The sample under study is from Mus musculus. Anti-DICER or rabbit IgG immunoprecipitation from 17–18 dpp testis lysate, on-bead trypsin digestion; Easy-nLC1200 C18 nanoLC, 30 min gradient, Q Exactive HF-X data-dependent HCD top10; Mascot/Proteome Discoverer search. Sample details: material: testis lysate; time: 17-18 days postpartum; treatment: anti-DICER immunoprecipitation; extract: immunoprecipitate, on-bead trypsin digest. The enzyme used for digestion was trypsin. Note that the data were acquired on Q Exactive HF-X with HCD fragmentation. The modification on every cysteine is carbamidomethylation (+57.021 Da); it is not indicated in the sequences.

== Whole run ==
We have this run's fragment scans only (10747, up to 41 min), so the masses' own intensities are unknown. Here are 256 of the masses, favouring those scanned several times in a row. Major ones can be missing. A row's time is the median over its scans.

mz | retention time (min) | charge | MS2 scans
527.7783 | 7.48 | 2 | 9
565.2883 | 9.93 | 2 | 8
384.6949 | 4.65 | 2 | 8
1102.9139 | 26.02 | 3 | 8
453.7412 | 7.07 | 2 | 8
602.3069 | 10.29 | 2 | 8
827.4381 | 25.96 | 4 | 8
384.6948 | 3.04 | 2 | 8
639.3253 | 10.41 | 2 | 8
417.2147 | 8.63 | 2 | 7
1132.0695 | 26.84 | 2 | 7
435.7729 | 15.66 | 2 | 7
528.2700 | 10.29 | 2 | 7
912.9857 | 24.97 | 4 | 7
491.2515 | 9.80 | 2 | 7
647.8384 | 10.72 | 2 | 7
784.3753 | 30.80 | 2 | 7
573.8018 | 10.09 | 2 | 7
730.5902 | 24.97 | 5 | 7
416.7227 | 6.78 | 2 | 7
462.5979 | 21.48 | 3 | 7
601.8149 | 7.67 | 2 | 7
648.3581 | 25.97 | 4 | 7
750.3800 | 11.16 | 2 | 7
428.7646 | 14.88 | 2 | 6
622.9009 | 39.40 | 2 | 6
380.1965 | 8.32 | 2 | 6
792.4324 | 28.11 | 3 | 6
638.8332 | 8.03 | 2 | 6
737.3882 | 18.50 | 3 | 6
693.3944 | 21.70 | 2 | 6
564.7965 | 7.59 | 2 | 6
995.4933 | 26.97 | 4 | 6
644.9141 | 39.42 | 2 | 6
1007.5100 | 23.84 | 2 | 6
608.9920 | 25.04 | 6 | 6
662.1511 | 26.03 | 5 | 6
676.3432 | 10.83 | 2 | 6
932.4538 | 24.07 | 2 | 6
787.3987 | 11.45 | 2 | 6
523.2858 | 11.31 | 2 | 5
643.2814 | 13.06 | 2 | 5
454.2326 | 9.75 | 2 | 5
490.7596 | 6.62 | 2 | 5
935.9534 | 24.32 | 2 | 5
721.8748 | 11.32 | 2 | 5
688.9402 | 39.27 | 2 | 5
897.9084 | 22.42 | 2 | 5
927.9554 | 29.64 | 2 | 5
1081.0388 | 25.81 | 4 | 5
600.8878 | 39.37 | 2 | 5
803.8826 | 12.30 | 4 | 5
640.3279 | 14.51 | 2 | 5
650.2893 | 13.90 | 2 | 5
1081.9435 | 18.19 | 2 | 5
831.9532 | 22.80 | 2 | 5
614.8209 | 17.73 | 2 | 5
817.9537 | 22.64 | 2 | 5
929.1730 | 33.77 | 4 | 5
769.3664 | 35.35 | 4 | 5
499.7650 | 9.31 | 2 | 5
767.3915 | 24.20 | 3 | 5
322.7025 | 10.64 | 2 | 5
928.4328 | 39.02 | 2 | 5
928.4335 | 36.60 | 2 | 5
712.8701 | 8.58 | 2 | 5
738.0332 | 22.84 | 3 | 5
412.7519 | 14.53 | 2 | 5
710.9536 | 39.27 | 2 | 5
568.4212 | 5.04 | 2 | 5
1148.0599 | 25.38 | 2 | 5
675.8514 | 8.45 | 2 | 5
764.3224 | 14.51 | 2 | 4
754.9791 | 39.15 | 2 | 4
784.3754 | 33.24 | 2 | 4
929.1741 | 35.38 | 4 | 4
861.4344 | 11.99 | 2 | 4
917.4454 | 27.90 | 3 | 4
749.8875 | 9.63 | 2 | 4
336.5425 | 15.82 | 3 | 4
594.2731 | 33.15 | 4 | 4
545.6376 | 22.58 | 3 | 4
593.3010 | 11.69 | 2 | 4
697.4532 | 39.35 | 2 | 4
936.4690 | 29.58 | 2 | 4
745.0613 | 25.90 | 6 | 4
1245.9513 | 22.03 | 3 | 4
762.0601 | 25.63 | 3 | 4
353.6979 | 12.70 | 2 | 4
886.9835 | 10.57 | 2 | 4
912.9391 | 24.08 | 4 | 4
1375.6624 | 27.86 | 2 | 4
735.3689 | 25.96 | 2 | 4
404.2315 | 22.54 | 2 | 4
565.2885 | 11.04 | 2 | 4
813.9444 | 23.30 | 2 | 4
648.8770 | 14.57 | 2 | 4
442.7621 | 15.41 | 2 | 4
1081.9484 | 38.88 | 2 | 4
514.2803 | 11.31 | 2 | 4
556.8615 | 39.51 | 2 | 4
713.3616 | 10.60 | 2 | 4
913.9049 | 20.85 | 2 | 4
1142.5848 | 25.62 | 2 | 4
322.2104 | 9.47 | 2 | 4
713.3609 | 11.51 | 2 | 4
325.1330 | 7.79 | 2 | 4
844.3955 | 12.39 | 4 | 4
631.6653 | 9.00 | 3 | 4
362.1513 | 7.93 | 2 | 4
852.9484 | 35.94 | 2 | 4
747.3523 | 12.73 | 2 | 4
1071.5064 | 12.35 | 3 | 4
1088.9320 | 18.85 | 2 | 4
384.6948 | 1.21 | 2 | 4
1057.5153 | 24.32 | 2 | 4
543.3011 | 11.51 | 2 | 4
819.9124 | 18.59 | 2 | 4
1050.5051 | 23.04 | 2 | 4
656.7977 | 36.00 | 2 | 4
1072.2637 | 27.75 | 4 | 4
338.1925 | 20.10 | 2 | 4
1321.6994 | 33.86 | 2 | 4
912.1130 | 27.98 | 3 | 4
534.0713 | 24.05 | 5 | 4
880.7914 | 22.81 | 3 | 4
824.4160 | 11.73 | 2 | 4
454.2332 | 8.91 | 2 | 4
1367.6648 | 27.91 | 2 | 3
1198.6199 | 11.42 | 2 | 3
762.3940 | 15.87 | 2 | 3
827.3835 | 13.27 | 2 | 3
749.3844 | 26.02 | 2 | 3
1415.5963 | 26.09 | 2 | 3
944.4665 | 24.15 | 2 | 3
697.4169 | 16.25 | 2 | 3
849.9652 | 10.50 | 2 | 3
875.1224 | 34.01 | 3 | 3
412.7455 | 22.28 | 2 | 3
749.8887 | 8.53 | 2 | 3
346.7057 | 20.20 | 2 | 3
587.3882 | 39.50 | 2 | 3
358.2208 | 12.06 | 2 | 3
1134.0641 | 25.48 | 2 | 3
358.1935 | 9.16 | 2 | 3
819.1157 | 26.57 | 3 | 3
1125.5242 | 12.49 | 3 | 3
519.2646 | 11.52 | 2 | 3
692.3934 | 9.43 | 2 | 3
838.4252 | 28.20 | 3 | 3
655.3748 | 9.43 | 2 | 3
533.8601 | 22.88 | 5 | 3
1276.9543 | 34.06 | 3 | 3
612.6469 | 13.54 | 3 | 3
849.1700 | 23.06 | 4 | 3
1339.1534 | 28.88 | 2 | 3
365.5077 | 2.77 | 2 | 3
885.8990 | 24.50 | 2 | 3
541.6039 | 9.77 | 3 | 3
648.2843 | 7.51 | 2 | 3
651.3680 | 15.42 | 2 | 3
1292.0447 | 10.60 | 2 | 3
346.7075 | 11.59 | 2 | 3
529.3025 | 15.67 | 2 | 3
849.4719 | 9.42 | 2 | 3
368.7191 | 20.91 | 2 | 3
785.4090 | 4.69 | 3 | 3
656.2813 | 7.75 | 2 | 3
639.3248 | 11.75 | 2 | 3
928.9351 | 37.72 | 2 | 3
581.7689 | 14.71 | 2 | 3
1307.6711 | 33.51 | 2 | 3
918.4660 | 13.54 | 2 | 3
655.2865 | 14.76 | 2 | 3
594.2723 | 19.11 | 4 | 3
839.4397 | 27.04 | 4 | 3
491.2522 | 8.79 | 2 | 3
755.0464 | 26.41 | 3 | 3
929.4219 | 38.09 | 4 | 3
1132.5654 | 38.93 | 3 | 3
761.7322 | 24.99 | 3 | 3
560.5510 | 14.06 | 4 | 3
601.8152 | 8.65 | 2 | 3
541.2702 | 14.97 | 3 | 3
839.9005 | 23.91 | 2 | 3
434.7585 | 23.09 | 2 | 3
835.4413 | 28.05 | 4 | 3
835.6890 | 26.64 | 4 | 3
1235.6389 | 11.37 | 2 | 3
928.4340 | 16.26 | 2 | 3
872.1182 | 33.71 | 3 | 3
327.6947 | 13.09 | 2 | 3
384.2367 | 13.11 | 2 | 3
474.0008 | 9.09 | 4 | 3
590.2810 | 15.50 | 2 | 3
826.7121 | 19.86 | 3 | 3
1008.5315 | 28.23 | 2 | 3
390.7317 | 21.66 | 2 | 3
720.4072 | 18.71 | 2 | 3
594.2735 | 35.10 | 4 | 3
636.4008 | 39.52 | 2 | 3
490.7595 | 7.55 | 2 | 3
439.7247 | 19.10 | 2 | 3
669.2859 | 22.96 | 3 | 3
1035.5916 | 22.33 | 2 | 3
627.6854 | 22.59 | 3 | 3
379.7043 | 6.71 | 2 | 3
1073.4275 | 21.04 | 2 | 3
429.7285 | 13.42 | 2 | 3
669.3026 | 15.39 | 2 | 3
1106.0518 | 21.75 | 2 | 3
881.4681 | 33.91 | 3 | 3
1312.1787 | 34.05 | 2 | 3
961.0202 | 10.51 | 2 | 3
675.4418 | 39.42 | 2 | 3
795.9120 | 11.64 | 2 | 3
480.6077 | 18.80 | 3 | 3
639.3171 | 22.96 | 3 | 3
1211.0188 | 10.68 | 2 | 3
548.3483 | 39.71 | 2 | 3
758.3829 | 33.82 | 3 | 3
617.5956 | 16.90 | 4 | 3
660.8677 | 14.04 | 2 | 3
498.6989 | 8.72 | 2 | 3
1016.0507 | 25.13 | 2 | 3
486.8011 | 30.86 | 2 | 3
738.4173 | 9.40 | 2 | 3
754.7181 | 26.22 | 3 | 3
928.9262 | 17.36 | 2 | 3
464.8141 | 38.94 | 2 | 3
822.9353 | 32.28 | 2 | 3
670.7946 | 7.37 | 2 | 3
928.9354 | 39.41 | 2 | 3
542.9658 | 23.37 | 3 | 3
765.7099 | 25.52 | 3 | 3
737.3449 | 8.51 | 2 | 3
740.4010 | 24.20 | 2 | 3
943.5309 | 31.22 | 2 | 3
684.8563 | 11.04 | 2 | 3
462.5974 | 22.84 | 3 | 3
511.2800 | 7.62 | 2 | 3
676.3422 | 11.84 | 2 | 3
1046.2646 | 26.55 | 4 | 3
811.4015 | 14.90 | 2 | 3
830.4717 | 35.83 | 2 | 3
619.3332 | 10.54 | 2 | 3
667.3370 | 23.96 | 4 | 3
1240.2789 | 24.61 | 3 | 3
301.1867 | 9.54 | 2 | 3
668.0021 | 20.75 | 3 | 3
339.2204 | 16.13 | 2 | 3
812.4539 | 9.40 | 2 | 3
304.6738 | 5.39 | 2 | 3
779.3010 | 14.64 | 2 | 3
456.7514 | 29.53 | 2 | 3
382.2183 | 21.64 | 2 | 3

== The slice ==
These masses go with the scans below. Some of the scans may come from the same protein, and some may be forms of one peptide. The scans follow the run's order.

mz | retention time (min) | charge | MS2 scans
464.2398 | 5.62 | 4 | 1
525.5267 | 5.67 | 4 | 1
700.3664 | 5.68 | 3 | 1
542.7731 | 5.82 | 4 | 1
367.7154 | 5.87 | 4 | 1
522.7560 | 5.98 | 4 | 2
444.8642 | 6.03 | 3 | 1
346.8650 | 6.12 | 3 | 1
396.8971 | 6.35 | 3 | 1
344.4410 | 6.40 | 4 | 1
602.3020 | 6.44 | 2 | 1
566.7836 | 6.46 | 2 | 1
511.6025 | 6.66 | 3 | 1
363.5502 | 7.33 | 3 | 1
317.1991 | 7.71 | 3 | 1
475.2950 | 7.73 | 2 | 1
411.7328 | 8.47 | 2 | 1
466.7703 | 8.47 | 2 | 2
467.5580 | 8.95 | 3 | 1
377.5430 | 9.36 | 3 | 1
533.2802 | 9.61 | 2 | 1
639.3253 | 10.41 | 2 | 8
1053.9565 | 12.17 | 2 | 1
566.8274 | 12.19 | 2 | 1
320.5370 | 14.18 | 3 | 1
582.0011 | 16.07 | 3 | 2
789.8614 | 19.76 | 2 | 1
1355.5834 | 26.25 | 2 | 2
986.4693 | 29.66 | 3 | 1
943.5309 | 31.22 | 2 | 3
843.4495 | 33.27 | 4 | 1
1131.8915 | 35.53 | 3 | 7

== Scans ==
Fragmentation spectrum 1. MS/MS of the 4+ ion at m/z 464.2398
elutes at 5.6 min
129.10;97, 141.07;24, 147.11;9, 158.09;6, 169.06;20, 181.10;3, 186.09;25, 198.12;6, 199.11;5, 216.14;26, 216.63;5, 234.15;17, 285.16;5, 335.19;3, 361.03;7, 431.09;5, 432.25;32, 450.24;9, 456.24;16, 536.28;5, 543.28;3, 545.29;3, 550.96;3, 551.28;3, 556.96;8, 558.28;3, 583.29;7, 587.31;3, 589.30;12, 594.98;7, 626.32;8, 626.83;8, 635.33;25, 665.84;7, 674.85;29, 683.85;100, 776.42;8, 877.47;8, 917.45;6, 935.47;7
Matched peaks:
147.11 → y1 +K
234.15 → y2 +S
335.19 → y3 +T
432.25 → y4 +P
216.63 → y4^2+
776.42 → y7 +SKE
877.47 → y8 +T
536.28 → y10^2+ +GH
635.33 → y12^2+ +PT
683.85 → y13^2+ +P
456.24 → y13^3+
556.96 → y16^3+ +SSK
594.98 → y17^3+ +N
186.09 → b2 +AN
129.10 → y1-H2O
216.14 → y2-H2O
543.28 → y5-H2O
626.32 → y12-H2O^2+
674.85 → y13-H2O^2+
169.06 → b2-NH3
158.09 → a2
181.10 → internal-PT-H2O
199.11 → internal-PT
626.83 → y12-H2O^2+ iso1
Best match: ANSSKPPTGHTSKEPTSK
How sure: very strong
Close rivals: nothing close
Source protein: Aurora kinase A (Aurka, P97477)

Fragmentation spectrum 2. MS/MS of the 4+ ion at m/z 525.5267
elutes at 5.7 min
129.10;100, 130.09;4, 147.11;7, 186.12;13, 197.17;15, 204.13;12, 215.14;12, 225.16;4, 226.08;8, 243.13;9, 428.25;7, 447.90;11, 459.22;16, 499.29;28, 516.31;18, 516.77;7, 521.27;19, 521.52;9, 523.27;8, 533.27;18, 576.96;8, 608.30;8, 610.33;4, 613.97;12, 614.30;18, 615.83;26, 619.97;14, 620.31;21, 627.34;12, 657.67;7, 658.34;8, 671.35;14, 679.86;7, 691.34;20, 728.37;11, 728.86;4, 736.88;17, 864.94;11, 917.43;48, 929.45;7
Matched peaks:
147.11 → y1 +K
204.13 → y2 +G
533.27 → y5 +SNQ
691.34 → y7 +GT
917.43 → y9 +PE
459.22 → y9^2+
523.27 → y10^2+ +K
615.83 → y12^2+ +GK
679.86 → y13^2+ +Q
736.88 → y14^2+ +N
864.94 → y17^2+ +GAQ
576.96 → y17^3+
929.45 → y18^2+ +E
619.97 → y18^3+
657.67 → y19^3+ +I
428.25 → b4
499.29 → b5 +A
627.34 → b6 +Q
129.10 → y1-H2O
130.09 → y1-NH3
186.12 → y2-H2O
671.35 → y13-NH3^2+
728.37 → y14-NH3^2+
225.16 → b2-NH3
610.33 → b6-NH3
521.27 → parent-NH3^4+
215.14 → internal-IE-CO
243.13 → internal-IE
521.52 → parent-NH3^4+ iso1
620.31 → y18^3+ iso1
Best match: KIEGAQNQGKKPEGTSNQGK
How sure: very strong
Close rivals: nothing close
Source protein: Ribosome-binding protein 1 (Rrbp1, Q99PL5)

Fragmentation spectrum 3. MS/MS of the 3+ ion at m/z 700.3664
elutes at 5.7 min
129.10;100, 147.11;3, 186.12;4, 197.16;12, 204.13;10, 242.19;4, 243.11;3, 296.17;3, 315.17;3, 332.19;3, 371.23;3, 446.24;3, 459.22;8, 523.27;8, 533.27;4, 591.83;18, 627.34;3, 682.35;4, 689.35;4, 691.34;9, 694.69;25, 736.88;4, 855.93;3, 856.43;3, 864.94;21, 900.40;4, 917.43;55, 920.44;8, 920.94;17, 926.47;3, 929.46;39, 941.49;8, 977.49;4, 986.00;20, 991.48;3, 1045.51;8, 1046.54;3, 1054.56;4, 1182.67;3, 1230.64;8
Same neutral mass as scan 2, in a different charge state and at about the same time. The peaks in common include that scan's y5, y7, y9, y9^2+, y10^2+, y14^2+, y17^2+ and y18^2+.
Matched peaks:
147.11 → y1 +K
204.13 → y2 +G
332.19 → y3 +Q
446.24 → y4 +N
533.27 → y5 +S
691.34 → y7 +GT
917.43 → y9 +PE
459.22 → y9^2+
1045.51 → y10 +K
523.27 → y10^2+
1230.64 → y12 +GK
736.88 → y14^2+ +NQ
864.94 → y17^2+ +GAQ
929.46 → y18^2+ +E
986.00 → y19^2+ +I
242.19 → b2 +KI
371.23 → b3 +E
627.34 → b6 +GAQ
926.47 → b9 +NQG
1054.56 → b10 +K
1182.67 → b11 +K
591.83 → b11^2+
129.10 → y1-H2O
186.12 → y2-H2O
315.17 → y3-NH3
900.40 → y9-NH3
855.93 → y17-H2O^2+
856.43 → y17-NH3^2+
920.44 → y18-H2O^2+
920.94 → y18-NH3^2+
977.49 → y19-NH3^2+
694.69 → parent-NH3^3+
243.11 → internal-QN
Best match: KIEGAQNQGKKPEGTSNQGK
How sure: very strong
Close rivals: nothing close
Source protein: Ribosome-binding protein 1 (Rrbp1, Q99PL5)

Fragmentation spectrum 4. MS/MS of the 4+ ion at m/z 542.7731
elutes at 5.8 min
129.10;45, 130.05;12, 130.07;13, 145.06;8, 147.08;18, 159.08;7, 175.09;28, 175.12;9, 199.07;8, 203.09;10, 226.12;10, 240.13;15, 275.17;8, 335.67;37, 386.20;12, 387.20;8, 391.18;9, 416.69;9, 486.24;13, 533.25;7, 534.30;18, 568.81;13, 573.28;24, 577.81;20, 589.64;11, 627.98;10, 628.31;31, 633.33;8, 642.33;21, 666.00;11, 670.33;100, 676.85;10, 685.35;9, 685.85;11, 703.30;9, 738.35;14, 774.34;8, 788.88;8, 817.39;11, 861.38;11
Matched peaks:
175.12 → y1 +R
486.24 → y4 +SHS
573.28 → y5 +S
670.33 → y6 +P
335.67 → y6^2+
534.30 → b10^2+
577.81 → b11^2+ +S
642.33 → b12^2+ +E
685.85 → b13^2+ +S
391.18 → y7-NH3^2+
226.12 → b2-H2O
568.81 → b11-H2O^2+
633.33 → b12-H2O^2+
676.85 → b13-H2O^2+
159.08 → internal-AS
Best match: KDKKPQAEAASESQPSSHSR
How sure: strong
Close rivals: nothing close
Source protein: TEX13 family member D (Tex13d, A0A0G2JGA3)

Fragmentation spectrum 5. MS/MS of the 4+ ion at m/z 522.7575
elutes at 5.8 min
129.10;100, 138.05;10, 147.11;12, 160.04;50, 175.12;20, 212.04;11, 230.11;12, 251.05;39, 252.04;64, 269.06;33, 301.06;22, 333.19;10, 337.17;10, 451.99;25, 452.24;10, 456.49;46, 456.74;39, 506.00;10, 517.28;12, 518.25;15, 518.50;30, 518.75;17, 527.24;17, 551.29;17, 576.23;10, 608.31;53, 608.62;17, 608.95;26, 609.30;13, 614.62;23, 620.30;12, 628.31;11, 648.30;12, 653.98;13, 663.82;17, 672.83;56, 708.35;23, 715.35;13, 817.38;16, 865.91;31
Matched peaks:
175.12 → y1 +R
333.19 → y3 +TG
817.38 → y7
551.29 → y9^2+ +KR
608.31 → y10^2+ +N
672.83 → y11^2+ +E
708.35 → y12^2+ +A
865.91 → y15^2+ +SNN
620.30 → y16^3+ +Q
653.98 → y17^3+ +T
337.17 → b6^2+
663.82 → y11-H2O^2+
518.50 → parent-NH3^4+
518.75 → parent-NH3^4+ iso1
Best match: KTQSNNAENKRPEEETGR
How sure: very strong
Close rivals: nothing close
Source protein: Serine/threonine-protein kinase MARK2 (Mark2, Q05512)

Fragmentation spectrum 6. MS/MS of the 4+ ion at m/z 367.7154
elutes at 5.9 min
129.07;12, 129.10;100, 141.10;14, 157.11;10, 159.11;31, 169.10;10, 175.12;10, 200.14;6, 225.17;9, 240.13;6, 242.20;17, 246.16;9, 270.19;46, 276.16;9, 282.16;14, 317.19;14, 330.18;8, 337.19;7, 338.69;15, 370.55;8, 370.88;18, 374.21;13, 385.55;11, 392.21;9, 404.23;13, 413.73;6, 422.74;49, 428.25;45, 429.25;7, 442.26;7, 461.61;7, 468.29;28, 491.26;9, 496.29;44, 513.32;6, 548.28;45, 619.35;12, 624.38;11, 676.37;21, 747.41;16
Matched peaks:
175.12 → y1 +R
246.16 → y2 +A
317.19 → y3 +A
404.23 → y4 +S
491.26 → y5 +S
548.28 → y6 +G
676.37 → y7 +K
338.69 → y7^2+
747.41 → y8 +A
374.21 → y8^2+
422.74 → y9^2+ +P
282.16 → y9^3+
276.16 → y11^4+ +EK
270.19 → b2 +RI
496.29 → b4 +PE
624.38 → b5 +K
157.11 → y1-H2O
330.18 → y7-NH3^2+
413.73 → y9-H2O^2+
240.13 → b4-NH3^2+
242.20 → a2
468.29 → a4
141.10 → internal-PA-CO
169.10 → internal-PA
200.14 → internal-AK
Best match: RIPEKPAKGSSAAR
How sure: very strong
Close rivals: nothing close
Source protein: Little elongation complex subunit 1 (Ice1, E9Q286)

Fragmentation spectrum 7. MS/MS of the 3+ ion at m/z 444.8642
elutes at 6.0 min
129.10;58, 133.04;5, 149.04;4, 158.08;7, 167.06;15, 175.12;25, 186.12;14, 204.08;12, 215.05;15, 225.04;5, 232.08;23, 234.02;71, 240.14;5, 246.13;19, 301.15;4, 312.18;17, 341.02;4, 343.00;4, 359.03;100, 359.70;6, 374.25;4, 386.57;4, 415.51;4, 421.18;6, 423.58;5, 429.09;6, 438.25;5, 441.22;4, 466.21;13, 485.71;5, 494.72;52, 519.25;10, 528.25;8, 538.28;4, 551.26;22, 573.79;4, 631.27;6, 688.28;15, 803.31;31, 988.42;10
Matched peaks:
175.12 → y1 +R
312.18 → y2 +H
441.22 → y3 +E
528.25 → y4 +S
688.28 → y5 +C
803.31 → y6 +D
466.21 → y7^2+ +K
988.42 → y8 +G
494.72 → y8^2+
551.26 → y9^2+ +I
631.27 → y10^2+ +C
421.18 → y10^3+
232.08 → b2 +AC
485.71 → y8-H2O^2+
204.08 → a2
301.15 → internal-GKD
133.04 → C(cam) immonium
Best match: ACIGKDCSEHR
How sure: very strong
Close rivals: nothing close
Source protein: Probable helicase senataxin (Setx, A2AKX3)

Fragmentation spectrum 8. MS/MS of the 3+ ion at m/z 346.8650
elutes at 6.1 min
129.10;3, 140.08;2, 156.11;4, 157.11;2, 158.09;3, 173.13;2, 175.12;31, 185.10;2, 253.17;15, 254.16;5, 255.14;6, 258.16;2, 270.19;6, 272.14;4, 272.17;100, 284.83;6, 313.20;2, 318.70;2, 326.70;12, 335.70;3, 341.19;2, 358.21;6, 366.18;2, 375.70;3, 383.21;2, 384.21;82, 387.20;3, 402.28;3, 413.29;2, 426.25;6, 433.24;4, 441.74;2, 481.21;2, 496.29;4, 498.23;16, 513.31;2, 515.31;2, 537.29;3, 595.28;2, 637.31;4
Matched peaks:
175.12 → y1 +R
272.17 → y2 +P
387.20 → y3 +D
270.19 → b2 +LR
496.29 → b4 +PE
326.70 → b5^2+ +R
384.21 → b6^2+ +D
157.11 → y1-H2O
158.09 → y1-NH3
254.16 → y2-H2O
255.14 → y2-NH3
253.17 → b2-NH3
375.70 → b6-NH3^2+
341.19 → parent-NH3^3+
383.21 → internal-RPE
498.23 → internal-PERD
595.28 → internal-PERDP
Best match: LRPERDPR
How sure: strong
Close rivals: nothing close
Source protein: Transcription intermediary factor 1-beta (Trim28, Q62318)

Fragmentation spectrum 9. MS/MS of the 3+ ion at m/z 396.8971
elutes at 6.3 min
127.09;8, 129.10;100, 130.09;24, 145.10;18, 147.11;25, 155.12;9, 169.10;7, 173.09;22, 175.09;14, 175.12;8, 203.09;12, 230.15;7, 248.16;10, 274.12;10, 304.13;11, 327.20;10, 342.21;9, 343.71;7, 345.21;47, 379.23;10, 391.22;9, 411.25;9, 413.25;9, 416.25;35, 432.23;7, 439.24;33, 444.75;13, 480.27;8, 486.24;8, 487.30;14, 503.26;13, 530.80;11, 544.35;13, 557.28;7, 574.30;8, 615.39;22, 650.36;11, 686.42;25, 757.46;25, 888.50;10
Matched peaks:
147.11 → y1 +K
248.16 → y2 +T
345.21 → y3 +P
416.25 → y4 +A
615.39 → y6 +AK
686.42 → y7 +A
343.71 → y7^2+
757.46 → y8 +A
379.23 → y8^2+
888.50 → y9 +M
444.75 → y9^2+
480.27 → y10^2+ +A
530.80 → y11^2+ +T
230.15 → b2 +KT
432.23 → b4 +AM
503.26 → b5 +A
574.30 → b6 +A
129.10 → y1-H2O
130.09 → y1-NH3
327.20 → y3-H2O
486.24 → b5-NH3
391.22 → parent-NH3^3+
145.10 → internal-TA-CO
169.10 → internal-AP
173.09 → internal-TA
175.09 → internal-AM-CO
203.09 → internal-AM
274.12 → internal-AMA
304.13 → internal-TAM
342.21 → internal-AAAK
Best match: KTAMAAAKAPTK
How sure: very strong
Close rivals: nothing close
Source protein: Large ribosomal subunit protein eL24 (Rpl24, Q8BP67)

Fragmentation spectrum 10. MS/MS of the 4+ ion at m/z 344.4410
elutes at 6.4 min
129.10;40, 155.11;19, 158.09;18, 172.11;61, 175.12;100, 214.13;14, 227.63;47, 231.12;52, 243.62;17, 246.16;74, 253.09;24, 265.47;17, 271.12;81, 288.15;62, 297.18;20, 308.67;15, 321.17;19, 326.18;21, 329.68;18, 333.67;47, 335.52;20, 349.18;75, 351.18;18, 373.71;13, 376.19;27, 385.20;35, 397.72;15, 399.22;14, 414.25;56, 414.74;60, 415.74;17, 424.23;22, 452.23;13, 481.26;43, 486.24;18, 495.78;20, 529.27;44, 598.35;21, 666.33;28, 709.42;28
Matched peaks:
175.12 → y1 +R
246.16 → y2 +A
172.11 → y3^2+ +P
414.25 → y4 +A
529.27 → y5 +D
666.33 → y6 +H
333.67 → y6^2+
397.72 → y7^2+ +K
495.78 → y9^2+ +PV
288.15 → b2 +MR
385.20 → b3 +P
709.42 → b6 +PVK
481.26 → b8^2+ +HD
321.17 → b8^3+
158.09 → y1-NH3
326.18 → y3-NH3
271.12 → b2-NH3
414.74 → b7-H2O^2+
253.09 → internal-HD
452.23 → internal-KHDA
Best match: MRPPVKHDAPAR
How sure: very strong
Close rivals: nothing close
Source protein: Double-stranded RNA-binding protein Staufen homolog 1 (Stau1, Q9Z108)

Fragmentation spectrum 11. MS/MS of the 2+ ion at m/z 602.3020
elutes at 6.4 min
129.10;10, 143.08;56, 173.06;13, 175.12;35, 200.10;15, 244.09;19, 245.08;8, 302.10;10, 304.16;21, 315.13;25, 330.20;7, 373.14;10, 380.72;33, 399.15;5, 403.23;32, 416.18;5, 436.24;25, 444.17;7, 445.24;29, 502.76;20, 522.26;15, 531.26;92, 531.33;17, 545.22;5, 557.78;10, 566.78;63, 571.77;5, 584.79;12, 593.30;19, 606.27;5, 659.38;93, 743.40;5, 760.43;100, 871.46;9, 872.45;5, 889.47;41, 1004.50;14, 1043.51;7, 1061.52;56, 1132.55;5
Matched peaks:
175.12 → y1 +R
304.16 → y2 +E
403.23 → y3 +V
531.33 → y4 +K
659.38 → y6 +GA
330.20 → y6^2+
760.43 → y7 +T
380.72 → y7^2+
889.47 → y8 +E
445.24 → y8^2+
1004.50 → y9 +D
502.76 → y9^2+
1061.52 → y10 +G
531.26 → y10^2+
1132.55 → y11 +A
566.78 → y11^2+
143.08 → b2 +AA
200.10 → b3 +G
315.13 → b4 +D
444.17 → b5 +E
545.22 → b6 +T
743.40 → y7-NH3
871.46 → y8-H2O
872.45 → y8-NH3
436.24 → y8-H2O^2+
1043.51 → y10-H2O
522.26 → y10-H2O^2+
557.78 → y11-H2O^2+
416.18 → a5
593.30 → parent-H2O^2+
173.06 → internal-GD
244.09 → internal-AGD
245.08 → internal-DE
302.10 → internal-GDE
373.14 → internal-AGDE
Best match: AAGDETGAKVER
How sure: very strong
Close rivals: nothing close
Source protein: Small ribosomal subunit protein eS1 (Rps3a, P97351)

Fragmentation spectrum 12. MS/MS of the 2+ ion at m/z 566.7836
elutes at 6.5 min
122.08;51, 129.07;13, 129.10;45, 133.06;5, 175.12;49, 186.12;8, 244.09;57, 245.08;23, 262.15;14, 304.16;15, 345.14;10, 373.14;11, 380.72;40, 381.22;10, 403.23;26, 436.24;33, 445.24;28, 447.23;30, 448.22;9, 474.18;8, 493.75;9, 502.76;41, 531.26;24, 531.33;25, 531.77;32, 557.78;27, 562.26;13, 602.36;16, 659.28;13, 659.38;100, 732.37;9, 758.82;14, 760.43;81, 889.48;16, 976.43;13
Relative to scan 11, the neutral mass is about 71.04 Da lighter. The peaks in common include scan 11's y4, y6, y7, y7^2+, y8, y8^2+, y9^2+ and y10^2+. Shifted by that mass: that scan's b3 to 129.07 (b2 here), b4 to 244.09 (b3 here), b5 to 373.14 (b4 here), b6 to 474.18 (b5 here).
Matched peaks:
175.12 → y1 +R
304.16 → y2 +E
403.23 → y3 +V
531.33 → y4 +K
602.36 → y5 +A
659.38 → y6 +G
760.43 → y7 +T
380.72 → y7^2+
889.48 → y8 +E
445.24 → y8^2+
502.76 → y9^2+ +D
531.26 → y10^2+ +G
129.07 → b2 +AG
244.09 → b3 +D
373.14 → b4 +E
474.18 → b5 +T
436.24 → y8-H2O^2+
493.75 → y9-H2O^2+
345.14 → a4
557.78 → parent-H2O^2+
245.08 → internal-DE
Best match: AGDETGAKVER
How sure: very strong
Close rivals: nothing close
Source protein: Small ribosomal subunit protein eS1 (Rps3a, P97351)

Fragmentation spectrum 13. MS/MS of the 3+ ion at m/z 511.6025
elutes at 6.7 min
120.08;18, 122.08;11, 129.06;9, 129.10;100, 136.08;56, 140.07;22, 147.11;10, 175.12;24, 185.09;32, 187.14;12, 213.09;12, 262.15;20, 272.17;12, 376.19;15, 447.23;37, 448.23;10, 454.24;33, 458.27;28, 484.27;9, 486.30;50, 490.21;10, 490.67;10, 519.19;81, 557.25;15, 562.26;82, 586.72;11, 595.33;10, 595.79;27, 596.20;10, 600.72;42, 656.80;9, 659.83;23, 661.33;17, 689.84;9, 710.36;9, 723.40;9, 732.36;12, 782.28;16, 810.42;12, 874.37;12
Matched peaks:
175.12 → y1 +R
486.30 → y4 +PIT
595.79 → y11^2+
659.83 → y12^2+ +K
710.36 → y13^2+ +T
187.14 → a2
Best match: LTKGDDDSSKPITR
How sure: strong
Close rivals: nothing close
Source protein: GPALPP motifs-containing protein 1 (Gpalpp1, Q69ZC8)

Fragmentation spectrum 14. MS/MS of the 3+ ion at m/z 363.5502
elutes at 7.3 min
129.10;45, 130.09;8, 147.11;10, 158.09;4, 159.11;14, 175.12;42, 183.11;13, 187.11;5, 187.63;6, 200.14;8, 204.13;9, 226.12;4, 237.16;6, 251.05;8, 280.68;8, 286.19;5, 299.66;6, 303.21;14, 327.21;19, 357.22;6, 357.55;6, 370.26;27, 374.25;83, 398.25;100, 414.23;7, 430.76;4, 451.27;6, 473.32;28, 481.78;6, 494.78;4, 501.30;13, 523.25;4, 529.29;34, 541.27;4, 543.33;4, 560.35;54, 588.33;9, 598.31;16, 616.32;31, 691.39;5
Matched peaks:
175.12 → y1 +R
303.21 → y2 +K
374.25 → y3 +A
187.63 → y3^2+
473.32 → y4 +V
237.16 → y4^2+
560.35 → y5 +S
280.68 → y5^2+
691.39 → y6 +M
327.21 → b3 +RVA
398.25 → b4 +A
529.29 → b5 +M
616.32 → b6 +S
158.09 → y1-NH3
286.19 → y2-NH3
357.22 → y3-NH3
598.31 → b6-H2O
299.66 → b6-H2O^2+
370.26 → a4
501.30 → a5
588.33 → a6
357.55 → parent-H2O^3+
159.11 → internal-SV-CO
187.11 → internal-SV
200.14 → internal-AK
Best match: RVAAMSVAKR
How sure: very strong
Close rivals: nothing close
Source protein: ATP-dependent RNA helicase DHX8 (Dhx8, A2A4P0)

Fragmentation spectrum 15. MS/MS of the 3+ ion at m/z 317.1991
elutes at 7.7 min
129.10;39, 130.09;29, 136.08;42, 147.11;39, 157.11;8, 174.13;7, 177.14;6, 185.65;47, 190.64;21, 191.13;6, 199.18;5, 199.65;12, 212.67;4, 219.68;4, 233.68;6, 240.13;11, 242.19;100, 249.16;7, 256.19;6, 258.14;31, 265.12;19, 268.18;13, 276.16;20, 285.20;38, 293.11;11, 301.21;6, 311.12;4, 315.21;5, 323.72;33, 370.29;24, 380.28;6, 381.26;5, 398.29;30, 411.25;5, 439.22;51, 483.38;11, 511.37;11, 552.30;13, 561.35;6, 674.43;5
Matched peaks:
147.11 → y1 +K
276.16 → y2 +E
439.22 → y3 +Y
552.30 → y4 +I
285.20 → b2 +RK
398.29 → b3 +L
199.65 → b3^2+
511.37 → b4 +I
256.19 → b4^2+
129.10 → y1-H2O
130.09 → y1-NH3
258.14 → y2-H2O
268.18 → b2-NH3
380.28 → b3-H2O
381.26 → b3-NH3
190.64 → b3-H2O^2+
191.13 → b3-NH3^2+
370.29 → a3
483.38 → a4
265.12 → internal-YE-CO
293.11 → internal-YE
136.08 → Y immonium
Best match: RKLIYEK
How sure: very strong
Close rivals: nothing close
Source protein: Large ribosomal subunit protein uL30 (Rpl7, P14148)

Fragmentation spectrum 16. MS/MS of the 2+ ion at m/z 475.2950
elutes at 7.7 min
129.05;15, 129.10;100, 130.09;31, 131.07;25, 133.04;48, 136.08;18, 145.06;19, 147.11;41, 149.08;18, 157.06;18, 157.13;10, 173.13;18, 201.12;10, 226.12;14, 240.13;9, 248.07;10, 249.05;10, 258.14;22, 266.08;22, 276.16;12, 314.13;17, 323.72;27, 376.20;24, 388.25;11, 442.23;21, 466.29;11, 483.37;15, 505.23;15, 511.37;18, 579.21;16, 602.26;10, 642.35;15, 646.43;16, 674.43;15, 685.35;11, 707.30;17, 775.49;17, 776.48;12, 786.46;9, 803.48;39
The same neutral mass as scan 15, in a different charge state and at about the same time. Shared peaks include scan 15's b4, y1 and y2.
Matched peaks:
147.11 → y1 +K
276.16 → y2 +E
511.37 → b4
674.43 → b5 +Y
803.48 → b6 +E
129.10 → y1-H2O
130.09 → y1-NH3
258.14 → y2-H2O
786.46 → b6-NH3
483.37 → a4
466.29 → parent-H2O^2+
136.08 → Y immonium
Best match: RKLIYEK
How sure: strong
Close rivals: nothing close
Source protein: Large ribosomal subunit protein uL30 (Rpl7, P14148)

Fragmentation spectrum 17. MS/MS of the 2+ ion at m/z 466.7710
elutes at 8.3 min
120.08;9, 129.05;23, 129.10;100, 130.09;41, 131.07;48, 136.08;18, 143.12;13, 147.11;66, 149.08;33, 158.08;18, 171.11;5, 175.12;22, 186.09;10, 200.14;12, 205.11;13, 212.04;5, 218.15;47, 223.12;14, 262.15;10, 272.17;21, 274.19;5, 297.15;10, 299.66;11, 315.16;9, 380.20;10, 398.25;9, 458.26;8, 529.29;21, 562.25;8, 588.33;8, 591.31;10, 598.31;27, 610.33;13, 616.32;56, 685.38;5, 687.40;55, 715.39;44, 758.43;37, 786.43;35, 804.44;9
Against scan 14, the neutral mass is about 156.10 Da lighter. The peaks in common include that scan's b4, b5 and b6. Moved by the same mass: scan 14's y2 to 147.11 (y1 here), y3 to 218.15 (y2 here).
Matched peaks:
147.11 → y1 +K
218.15 → y2 +A
398.25 → b4
529.29 → b5 +M
616.32 → b6 +S
715.39 → b7 +V
786.43 → b8 +A
129.10 → y1-H2O
130.09 → y1-NH3
200.14 → y2-H2O
598.31 → b6-H2O
299.66 → b6-H2O^2+
588.33 → a6
687.40 → a7
758.43 → a8
458.26 → parent-NH3^2+
143.12 → internal-VA-CO
171.11 → internal-VA
Best match: RVAAMSVAK
How sure: very strong
Close rivals: nothing close
Source protein: ATP-dependent RNA helicase DHX8 (Dhx8, A2A4P0)

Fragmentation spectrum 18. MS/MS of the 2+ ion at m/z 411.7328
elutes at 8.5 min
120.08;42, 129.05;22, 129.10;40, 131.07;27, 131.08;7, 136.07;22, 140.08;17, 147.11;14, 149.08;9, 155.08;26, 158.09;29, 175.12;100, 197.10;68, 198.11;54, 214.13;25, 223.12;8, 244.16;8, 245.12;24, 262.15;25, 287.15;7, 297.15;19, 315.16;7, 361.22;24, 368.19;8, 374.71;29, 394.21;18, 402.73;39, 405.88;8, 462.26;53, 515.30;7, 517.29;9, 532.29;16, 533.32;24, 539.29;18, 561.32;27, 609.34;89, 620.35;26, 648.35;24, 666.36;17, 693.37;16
Matched peaks:
175.12 → y1 +R
262.15 → y2 +S
361.22 → y3 +V
462.26 → y4 +T
609.34 → y5 +F
214.13 → b2 +GR
561.32 → b5 +FTV
648.35 → b6 +S
158.09 → y1-NH3
245.12 → y2-NH3
374.71 → y6-NH3^2+
197.10 → b2-NH3
223.12 → b4-NH3^2+
533.32 → a5
620.35 → a6
402.73 → parent-H2O^2+
120.08 → F immonium
Best match: GRFTVSR
How sure: very strong
Close rivals: nothing close
Source protein: IgA heavy chain variable region (K7U6B4)

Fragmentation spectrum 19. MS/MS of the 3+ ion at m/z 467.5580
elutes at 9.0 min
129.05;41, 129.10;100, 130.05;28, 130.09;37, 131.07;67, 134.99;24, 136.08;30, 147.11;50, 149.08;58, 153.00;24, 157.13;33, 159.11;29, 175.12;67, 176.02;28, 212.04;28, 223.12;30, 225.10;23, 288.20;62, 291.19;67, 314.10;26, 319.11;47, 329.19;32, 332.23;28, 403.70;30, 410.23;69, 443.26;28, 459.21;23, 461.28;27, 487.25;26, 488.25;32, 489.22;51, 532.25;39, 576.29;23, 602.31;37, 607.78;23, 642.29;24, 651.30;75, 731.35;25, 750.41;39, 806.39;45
Matched peaks:
175.12 → y1 +R
288.20 → y2 +L
291.19 → y4^2+ +HR
607.78 → y9^2+
651.30 → y10^2+ +S
642.29 → y10-H2O^2+
159.11 → a2
Best match: VSEEMEDHRLR
How sure: very strong
Close rivals: nothing close
Source protein: Intraflagellar transport protein 43 homolog (Ift43, Q9DA69)

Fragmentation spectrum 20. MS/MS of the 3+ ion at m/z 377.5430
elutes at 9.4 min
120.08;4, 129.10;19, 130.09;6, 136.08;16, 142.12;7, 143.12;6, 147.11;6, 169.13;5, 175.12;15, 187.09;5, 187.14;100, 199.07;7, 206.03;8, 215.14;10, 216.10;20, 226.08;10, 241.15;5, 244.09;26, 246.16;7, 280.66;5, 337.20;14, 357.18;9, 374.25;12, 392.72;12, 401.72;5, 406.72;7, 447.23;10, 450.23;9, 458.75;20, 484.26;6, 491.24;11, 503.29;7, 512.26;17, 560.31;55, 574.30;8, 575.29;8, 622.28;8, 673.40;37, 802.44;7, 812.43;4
Matched peaks:
175.12 → y1 +R
246.16 → y2 +A
374.25 → y3 +K
503.29 → y4 +E
560.31 → y5 +G
280.66 → y5^2+
673.40 → y6 +L
337.20 → y6^2+
802.44 → y7 +E
401.72 → y7^2+
458.75 → y8^2+ +N
215.14 → b2 +TI
392.72 → y7-H2O^2+
450.23 → y8-NH3^2+
187.14 → a2
216.10 → internal-NE-CO
226.08 → internal-NE-H2O
244.09 → internal-NE
357.18 → internal-INE
Best match: TINELGEKAR
How sure: very strong
Close rivals: nothing close
Source protein: Dihydrolipoyllysine-residue succinyltransferase component of 2-oxoglutarate dehydrogenase complex, mitochondrial (Dlst, Q9D2G2)

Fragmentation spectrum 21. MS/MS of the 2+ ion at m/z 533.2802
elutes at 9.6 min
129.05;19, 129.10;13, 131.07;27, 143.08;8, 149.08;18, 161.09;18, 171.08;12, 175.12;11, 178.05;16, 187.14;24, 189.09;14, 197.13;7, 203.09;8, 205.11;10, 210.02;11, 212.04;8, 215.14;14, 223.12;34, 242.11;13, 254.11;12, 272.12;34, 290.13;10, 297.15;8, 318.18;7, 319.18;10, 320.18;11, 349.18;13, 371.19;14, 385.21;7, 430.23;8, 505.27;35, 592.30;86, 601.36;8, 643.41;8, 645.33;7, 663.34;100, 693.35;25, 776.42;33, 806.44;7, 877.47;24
Matched peaks:
693.35 → y5
215.14 → b2 +IT
129.10 → y1-H2O
197.13 → b2-H2O
320.18 → b6-H2O^2+
187.14 → a2
Best match: ITASQRMMK
How sure: weak
Close rivals: nothing close
Source protein: Vomeronasal 2, receptor 111 (Vmn2r111, K7N674), if the peptide is right

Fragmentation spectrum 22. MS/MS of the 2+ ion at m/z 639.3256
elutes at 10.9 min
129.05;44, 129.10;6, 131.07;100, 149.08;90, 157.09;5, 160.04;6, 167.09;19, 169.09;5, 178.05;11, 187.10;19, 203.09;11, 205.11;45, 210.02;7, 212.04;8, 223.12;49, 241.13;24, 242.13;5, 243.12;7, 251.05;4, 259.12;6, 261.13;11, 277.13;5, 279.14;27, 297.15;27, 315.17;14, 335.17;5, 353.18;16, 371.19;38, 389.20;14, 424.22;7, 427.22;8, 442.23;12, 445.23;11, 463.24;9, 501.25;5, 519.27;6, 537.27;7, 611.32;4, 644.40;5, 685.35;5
Matched peaks: -
Best match: not identified

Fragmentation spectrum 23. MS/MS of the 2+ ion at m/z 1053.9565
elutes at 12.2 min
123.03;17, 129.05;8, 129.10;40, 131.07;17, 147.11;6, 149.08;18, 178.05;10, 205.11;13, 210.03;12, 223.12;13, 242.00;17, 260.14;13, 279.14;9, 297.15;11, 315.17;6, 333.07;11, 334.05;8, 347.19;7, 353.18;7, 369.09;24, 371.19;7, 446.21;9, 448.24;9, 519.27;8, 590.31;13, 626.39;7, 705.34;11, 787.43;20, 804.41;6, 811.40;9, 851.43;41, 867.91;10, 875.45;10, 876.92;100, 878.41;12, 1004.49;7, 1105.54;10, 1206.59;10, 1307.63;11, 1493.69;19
Matched peaks: -
Best match: none found

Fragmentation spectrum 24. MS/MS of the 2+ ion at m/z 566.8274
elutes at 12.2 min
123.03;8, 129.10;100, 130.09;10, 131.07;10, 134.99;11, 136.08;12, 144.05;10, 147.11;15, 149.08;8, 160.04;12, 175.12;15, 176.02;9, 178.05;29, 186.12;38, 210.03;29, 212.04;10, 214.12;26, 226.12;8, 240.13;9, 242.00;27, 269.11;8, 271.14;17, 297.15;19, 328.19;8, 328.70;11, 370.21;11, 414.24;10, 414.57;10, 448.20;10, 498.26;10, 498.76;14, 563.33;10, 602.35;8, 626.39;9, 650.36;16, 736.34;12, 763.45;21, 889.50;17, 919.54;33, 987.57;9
Matched peaks:
147.11 → y1 +K
563.33 → y4 +PYR
650.36 → y5 +S
763.45 → y6 +I
919.54 → y8 +GV
214.12 → b2 +NV
271.14 → b3 +G
370.21 → b4 +V
129.10 → y1-H2O
130.09 → y1-NH3
186.12 → a2
136.08 → Y immonium
Best match: NVGVISPYRK
How sure: very strong
Close rivals: nothing close
Source protein: Putative helicase MOV-10 (Mov10, P23249)

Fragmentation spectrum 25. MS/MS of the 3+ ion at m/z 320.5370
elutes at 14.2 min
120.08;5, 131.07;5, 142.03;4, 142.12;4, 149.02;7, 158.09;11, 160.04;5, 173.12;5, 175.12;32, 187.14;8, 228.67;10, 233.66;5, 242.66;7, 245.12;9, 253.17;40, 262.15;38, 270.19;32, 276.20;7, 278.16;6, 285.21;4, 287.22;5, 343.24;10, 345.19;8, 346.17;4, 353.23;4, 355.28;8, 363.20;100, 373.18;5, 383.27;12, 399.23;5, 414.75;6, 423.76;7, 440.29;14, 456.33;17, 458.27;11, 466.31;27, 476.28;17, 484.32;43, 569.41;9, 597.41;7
Matched peaks:
175.12 → y1 +R
262.15 → y2 +S
363.20 → y3 +T
476.28 → y4 +L
423.76 → y7^2+ +RIT
270.19 → b2 +IR
383.27 → b3 +I
484.32 → b4 +T
242.66 → b4^2+
597.41 → b5 +L
158.09 → y1-NH3
245.12 → y2-NH3
345.19 → y3-H2O
346.17 → y3-NH3
458.27 → y4-H2O
414.75 → y7-H2O^2+
253.17 → b2-NH3
466.31 → b4-H2O
233.66 → b4-H2O^2+
355.28 → a3
456.33 → a4
569.41 → a5
Best match: IRITLTSR
How sure: very strong
Close rivals: nothing close
Source protein: Small ribosomal subunit protein uS10 (Rps20, P60867)

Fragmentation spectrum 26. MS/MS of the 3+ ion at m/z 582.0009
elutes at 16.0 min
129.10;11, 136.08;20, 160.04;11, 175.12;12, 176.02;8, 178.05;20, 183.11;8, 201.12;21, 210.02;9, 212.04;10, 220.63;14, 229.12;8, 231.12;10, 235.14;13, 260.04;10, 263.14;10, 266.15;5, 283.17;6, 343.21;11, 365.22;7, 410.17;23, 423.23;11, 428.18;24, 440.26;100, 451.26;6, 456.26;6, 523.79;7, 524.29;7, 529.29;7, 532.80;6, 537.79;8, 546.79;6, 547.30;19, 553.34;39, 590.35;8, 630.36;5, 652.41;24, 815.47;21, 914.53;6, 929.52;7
Matched peaks:
175.12 → y1 +R
343.21 → y3 +PA
440.26 → y4 +P
220.63 → y4^2+
553.34 → y5 +L
652.41 → y6 +V
815.47 → y7 +Y
590.35 → y11^2+
229.12 → b2 +EV
929.52 → b9
546.79 → b10^2+ +Y
423.23 → y4-NH3
547.30 → b5-H2O
456.26 → b9-H2O^2+
537.79 → b10-H2O^2+
201.12 → a2
235.14 → internal-VY-CO
263.14 → internal-VY
266.15 → internal-PPA
365.22 → internal-PPAV
136.08 → Y immonium
Best match: EVAKHPPAVYVLPPAR
How sure: very strong
Close rivals: nothing close

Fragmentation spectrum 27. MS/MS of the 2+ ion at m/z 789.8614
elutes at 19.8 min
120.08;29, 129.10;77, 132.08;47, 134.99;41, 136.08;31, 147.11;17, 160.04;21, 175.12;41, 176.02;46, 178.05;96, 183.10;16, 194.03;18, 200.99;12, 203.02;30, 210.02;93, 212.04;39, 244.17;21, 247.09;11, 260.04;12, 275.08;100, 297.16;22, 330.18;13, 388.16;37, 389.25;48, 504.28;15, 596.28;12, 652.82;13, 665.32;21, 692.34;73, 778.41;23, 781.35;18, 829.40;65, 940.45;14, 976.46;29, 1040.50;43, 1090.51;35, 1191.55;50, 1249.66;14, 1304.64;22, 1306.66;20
Matched peaks:
175.12 → y1 +R
389.25 → y3 +LT
504.28 → y4 +D
692.34 → y6 +GM
829.40 → y7 +H
976.46 → y8 +F
1090.51 → y9 +N
1191.55 → y10 +T
596.28 → y10^2+
1304.64 → y11 +L
652.82 → y11^2+
275.08 → b2 +NC
388.16 → b3 +L
247.09 → a2
781.35 → parent-NH3^2+
120.08 → F immonium
Best match: NCLTNFHGMDLTR
How sure: very strong
Close rivals: nothing close
Source protein: Small ribosomal subunit protein eS1 (Rps3a, P97351)

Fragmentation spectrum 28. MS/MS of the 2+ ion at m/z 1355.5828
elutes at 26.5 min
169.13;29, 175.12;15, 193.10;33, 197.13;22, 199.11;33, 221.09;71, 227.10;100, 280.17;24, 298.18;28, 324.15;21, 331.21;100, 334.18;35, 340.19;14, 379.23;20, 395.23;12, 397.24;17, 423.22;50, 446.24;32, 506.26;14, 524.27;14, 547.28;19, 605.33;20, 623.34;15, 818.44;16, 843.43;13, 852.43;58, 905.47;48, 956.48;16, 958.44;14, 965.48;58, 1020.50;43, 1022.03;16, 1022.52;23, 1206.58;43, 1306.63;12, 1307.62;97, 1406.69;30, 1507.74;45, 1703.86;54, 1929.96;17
Matched peaks: -
Best match: none found

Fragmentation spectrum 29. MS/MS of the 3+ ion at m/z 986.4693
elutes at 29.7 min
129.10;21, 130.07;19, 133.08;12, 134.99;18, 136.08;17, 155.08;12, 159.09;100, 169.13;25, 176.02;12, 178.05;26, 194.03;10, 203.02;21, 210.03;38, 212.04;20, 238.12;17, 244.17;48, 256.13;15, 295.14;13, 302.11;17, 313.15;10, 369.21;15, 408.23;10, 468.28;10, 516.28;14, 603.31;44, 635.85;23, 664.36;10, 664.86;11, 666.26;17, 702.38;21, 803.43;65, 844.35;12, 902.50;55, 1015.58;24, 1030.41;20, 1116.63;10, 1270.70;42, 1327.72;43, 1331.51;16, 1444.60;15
Matched peaks:
244.17 → y2 +PK
1444.60 → y13
1327.72 → b13
664.36 → b13^2+
129.10 → y1-H2O
664.86 → b13^2+ iso1
Best match: SVASASVIEKQNLEGDHNDAAM(ox)ETEAPK
How sure: very weak
Close rivals: nothing close
Source protein: Heat shock 70 kDa protein 4L (Hspa4l, P48722), if the peptide is right

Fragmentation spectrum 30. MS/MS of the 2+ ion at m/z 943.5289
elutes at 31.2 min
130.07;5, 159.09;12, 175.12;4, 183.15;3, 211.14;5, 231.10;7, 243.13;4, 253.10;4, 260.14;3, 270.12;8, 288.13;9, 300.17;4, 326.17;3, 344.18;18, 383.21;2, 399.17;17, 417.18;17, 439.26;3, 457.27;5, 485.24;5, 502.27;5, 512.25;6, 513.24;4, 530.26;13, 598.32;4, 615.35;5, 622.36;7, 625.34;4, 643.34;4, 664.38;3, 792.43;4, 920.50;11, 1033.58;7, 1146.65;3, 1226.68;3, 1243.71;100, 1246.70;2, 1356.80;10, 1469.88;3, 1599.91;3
Matched peaks:
175.12 → y1 +R
1356.80 → y12
1469.88 → y13 +L
417.18 → b3 +(ac)-MKD
530.26 → b4 +L
399.17 → b3-H2O
512.25 → b4-H2O
513.24 → b4-NH3
502.27 → a4
Best match: (ac)-MKDLDAIKLFVGQIPR
How sure: very weak
Close rivals: nothing close
Source protein: CUGBP, Elav-like family member 5 (Celf5, A0A5F8MPH2), if the peptide is right

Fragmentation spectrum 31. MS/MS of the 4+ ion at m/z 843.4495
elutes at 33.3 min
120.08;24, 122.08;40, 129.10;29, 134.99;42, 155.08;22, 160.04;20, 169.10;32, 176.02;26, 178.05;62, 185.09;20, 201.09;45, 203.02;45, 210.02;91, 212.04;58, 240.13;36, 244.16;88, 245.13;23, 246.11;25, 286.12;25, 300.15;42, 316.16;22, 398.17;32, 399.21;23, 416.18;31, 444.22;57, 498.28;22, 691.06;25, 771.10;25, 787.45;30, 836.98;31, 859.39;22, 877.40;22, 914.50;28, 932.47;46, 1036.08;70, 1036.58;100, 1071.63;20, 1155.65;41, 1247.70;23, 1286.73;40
Matched peaks:
244.16 → y2 +PK
787.45 → y14^2+
836.98 → y15^2+ +V
1036.08 → y19^2+
691.06 → y19^3+
1155.65 → y22^2+ +PAA
1247.70 → y24^2+ +PS
246.11 → b3 +SGT
877.40 → b9
129.10 → y1-H2O
416.18 → b5-H2O
859.39 → b9-H2O
240.13 → internal-PAA
286.12 → internal-PGM
316.16 → internal-PFA
399.21 → internal-PGML
444.22 → internal-PFAQ
498.28 → internal-PGMLV
120.08 → F immonium
1036.58 → y19^2+ iso1
Best match: SGTSTPFAQPSPAAPGMLVVTNFLEKVDGKVPK
How sure: weak
Close rivals: nothing close
Source protein: ATPase family gene 2 protein homolog A (Afg2a, Q3UMC0), if the peptide is right

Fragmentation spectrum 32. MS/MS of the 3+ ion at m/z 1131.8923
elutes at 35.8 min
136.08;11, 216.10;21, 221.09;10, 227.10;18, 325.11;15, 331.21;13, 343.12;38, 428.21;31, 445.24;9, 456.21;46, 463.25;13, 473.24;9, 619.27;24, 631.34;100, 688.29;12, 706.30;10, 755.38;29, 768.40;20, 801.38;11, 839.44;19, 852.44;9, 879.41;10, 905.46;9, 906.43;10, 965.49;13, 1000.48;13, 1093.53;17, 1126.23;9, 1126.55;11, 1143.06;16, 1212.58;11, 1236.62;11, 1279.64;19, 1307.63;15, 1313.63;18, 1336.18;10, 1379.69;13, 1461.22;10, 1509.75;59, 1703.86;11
Matched peaks:
463.25 → y4
631.34 → y6 +PA
768.40 → y7 +H
839.44 → y8 +A
1212.58 → y11 +CNV
1313.63 → y12 +T
1509.75 → y14 +PV
755.38 → y14^2+
906.43 → y17^2+ +SSQ
1000.48 → y19^2+ +TS
1093.53 → y21^2+ +SV
1143.06 → y22^2+ +V
1279.64 → y25^2+ +SSV
1336.18 → y26^2+ +L
1379.69 → y27^2+ +S
1461.22 → y28^2+ +Y
216.10 → b2 +QS
445.24 → y4-H2O
343.12 → b4-NH3
456.21 → b5-NH3
619.27 → b6-NH3
706.30 → b7-NH3
136.08 → Y immonium
Best match: QSSGLYSLSSVVSVTSSSQPVTCNVAHPATNTK
How sure: very strong
Close rivals: nothing close

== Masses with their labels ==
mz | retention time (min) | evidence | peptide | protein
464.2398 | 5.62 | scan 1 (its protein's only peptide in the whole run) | ANSSKPPTGHTSKEPTSK | Aurka (rests on one peptide)
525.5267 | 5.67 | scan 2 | KIEGAQNQGKKPEGTSNQGK | Rrbp1
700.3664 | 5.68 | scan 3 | KIEGAQNQGKKPEGTSNQGK | Rrbp1
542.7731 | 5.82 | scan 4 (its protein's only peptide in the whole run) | KDKKPQAEAASESQPSSHSR | Tex13d (rests on one peptide)
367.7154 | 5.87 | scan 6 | RIPEKPAKGSSAAR | Ice1
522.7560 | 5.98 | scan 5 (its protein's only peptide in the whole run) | KTQSNNAENKRPEEETGR | Mark2 (rests on one peptide)
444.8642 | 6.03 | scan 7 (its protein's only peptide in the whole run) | ACIGKDCSEHR | Setx (rests on one peptide)
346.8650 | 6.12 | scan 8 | LRPERDPR | Trim28
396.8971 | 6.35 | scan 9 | KTAMAAAKAPTK | Rpl24
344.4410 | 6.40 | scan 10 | MRPPVKHDAPAR | Stau1
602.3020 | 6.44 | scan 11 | AAGDETGAKVER | Rps3a
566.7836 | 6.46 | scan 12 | AGDETGAKVER | Rps3a
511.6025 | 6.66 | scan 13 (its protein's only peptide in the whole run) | LTKGDDDSSKPITR | Gpalpp1 (rests on one peptide)
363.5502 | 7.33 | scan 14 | RVAAMSVAKR | Dhx8
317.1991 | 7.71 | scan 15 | RKLIYEK | Rpl7
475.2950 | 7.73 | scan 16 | RKLIYEK | Rpl7
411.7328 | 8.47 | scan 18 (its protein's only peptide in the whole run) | GRFTVSR | IgA heavy chain variable region (K7U6B4) (rests on one peptide)
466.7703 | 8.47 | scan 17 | RVAAMSVAK | Dhx8
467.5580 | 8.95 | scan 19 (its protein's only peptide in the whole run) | VSEEMEDHRLR | Ift43 (rests on one peptide)
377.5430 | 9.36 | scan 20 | TINELGEKAR | Dlst
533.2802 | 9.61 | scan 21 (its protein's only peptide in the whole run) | ITASQRMMK (only a guess) | Vmn2r111, if the peptide is right (rests on one peptide)
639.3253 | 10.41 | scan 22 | unknown | -
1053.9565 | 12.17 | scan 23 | unknown | -
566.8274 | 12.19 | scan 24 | NVGVISPYRK | Mov10
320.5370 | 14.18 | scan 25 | IRITLTSR | Rps20
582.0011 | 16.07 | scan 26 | EVAKHPPAVYVLPPAR | -
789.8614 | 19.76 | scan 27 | NCLTNFHGMDLTR | Rps3a
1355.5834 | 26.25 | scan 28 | unknown | -
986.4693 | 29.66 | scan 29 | SVASASVIEKQNLEGDHNDAAM(ox)ETEAPK (only a guess) | Hspa4l, if the peptide is right
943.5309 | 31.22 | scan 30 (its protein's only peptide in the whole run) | (ac)-MKDLDAIKLFVGQIPR (only a guess) | Celf5, if the peptide is right (rests on one peptide)
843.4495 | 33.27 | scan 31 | SGTSTPFAQPSPAAPGMLVVTNFLEKVDGKVPK (uncertain) | Afg2a, if the peptide is right
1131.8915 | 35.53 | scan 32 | QSSGLYSLSSVVSVTSSSQPVTCNVAHPATNTK | -

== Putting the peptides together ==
- Scans 11, 12 and 27: 3 peptides of Small ribosomal subunit protein eS1 (Rps3a, P97351). These scans cover residues 95-107 and 241-252 of its 264 residues.
- Scans 14 and 17: 2 peptides of ATP-dependent RNA helicase DHX8 (Dhx8, A2A4P0). These scans cover residues 644-653 of its 1244 residues.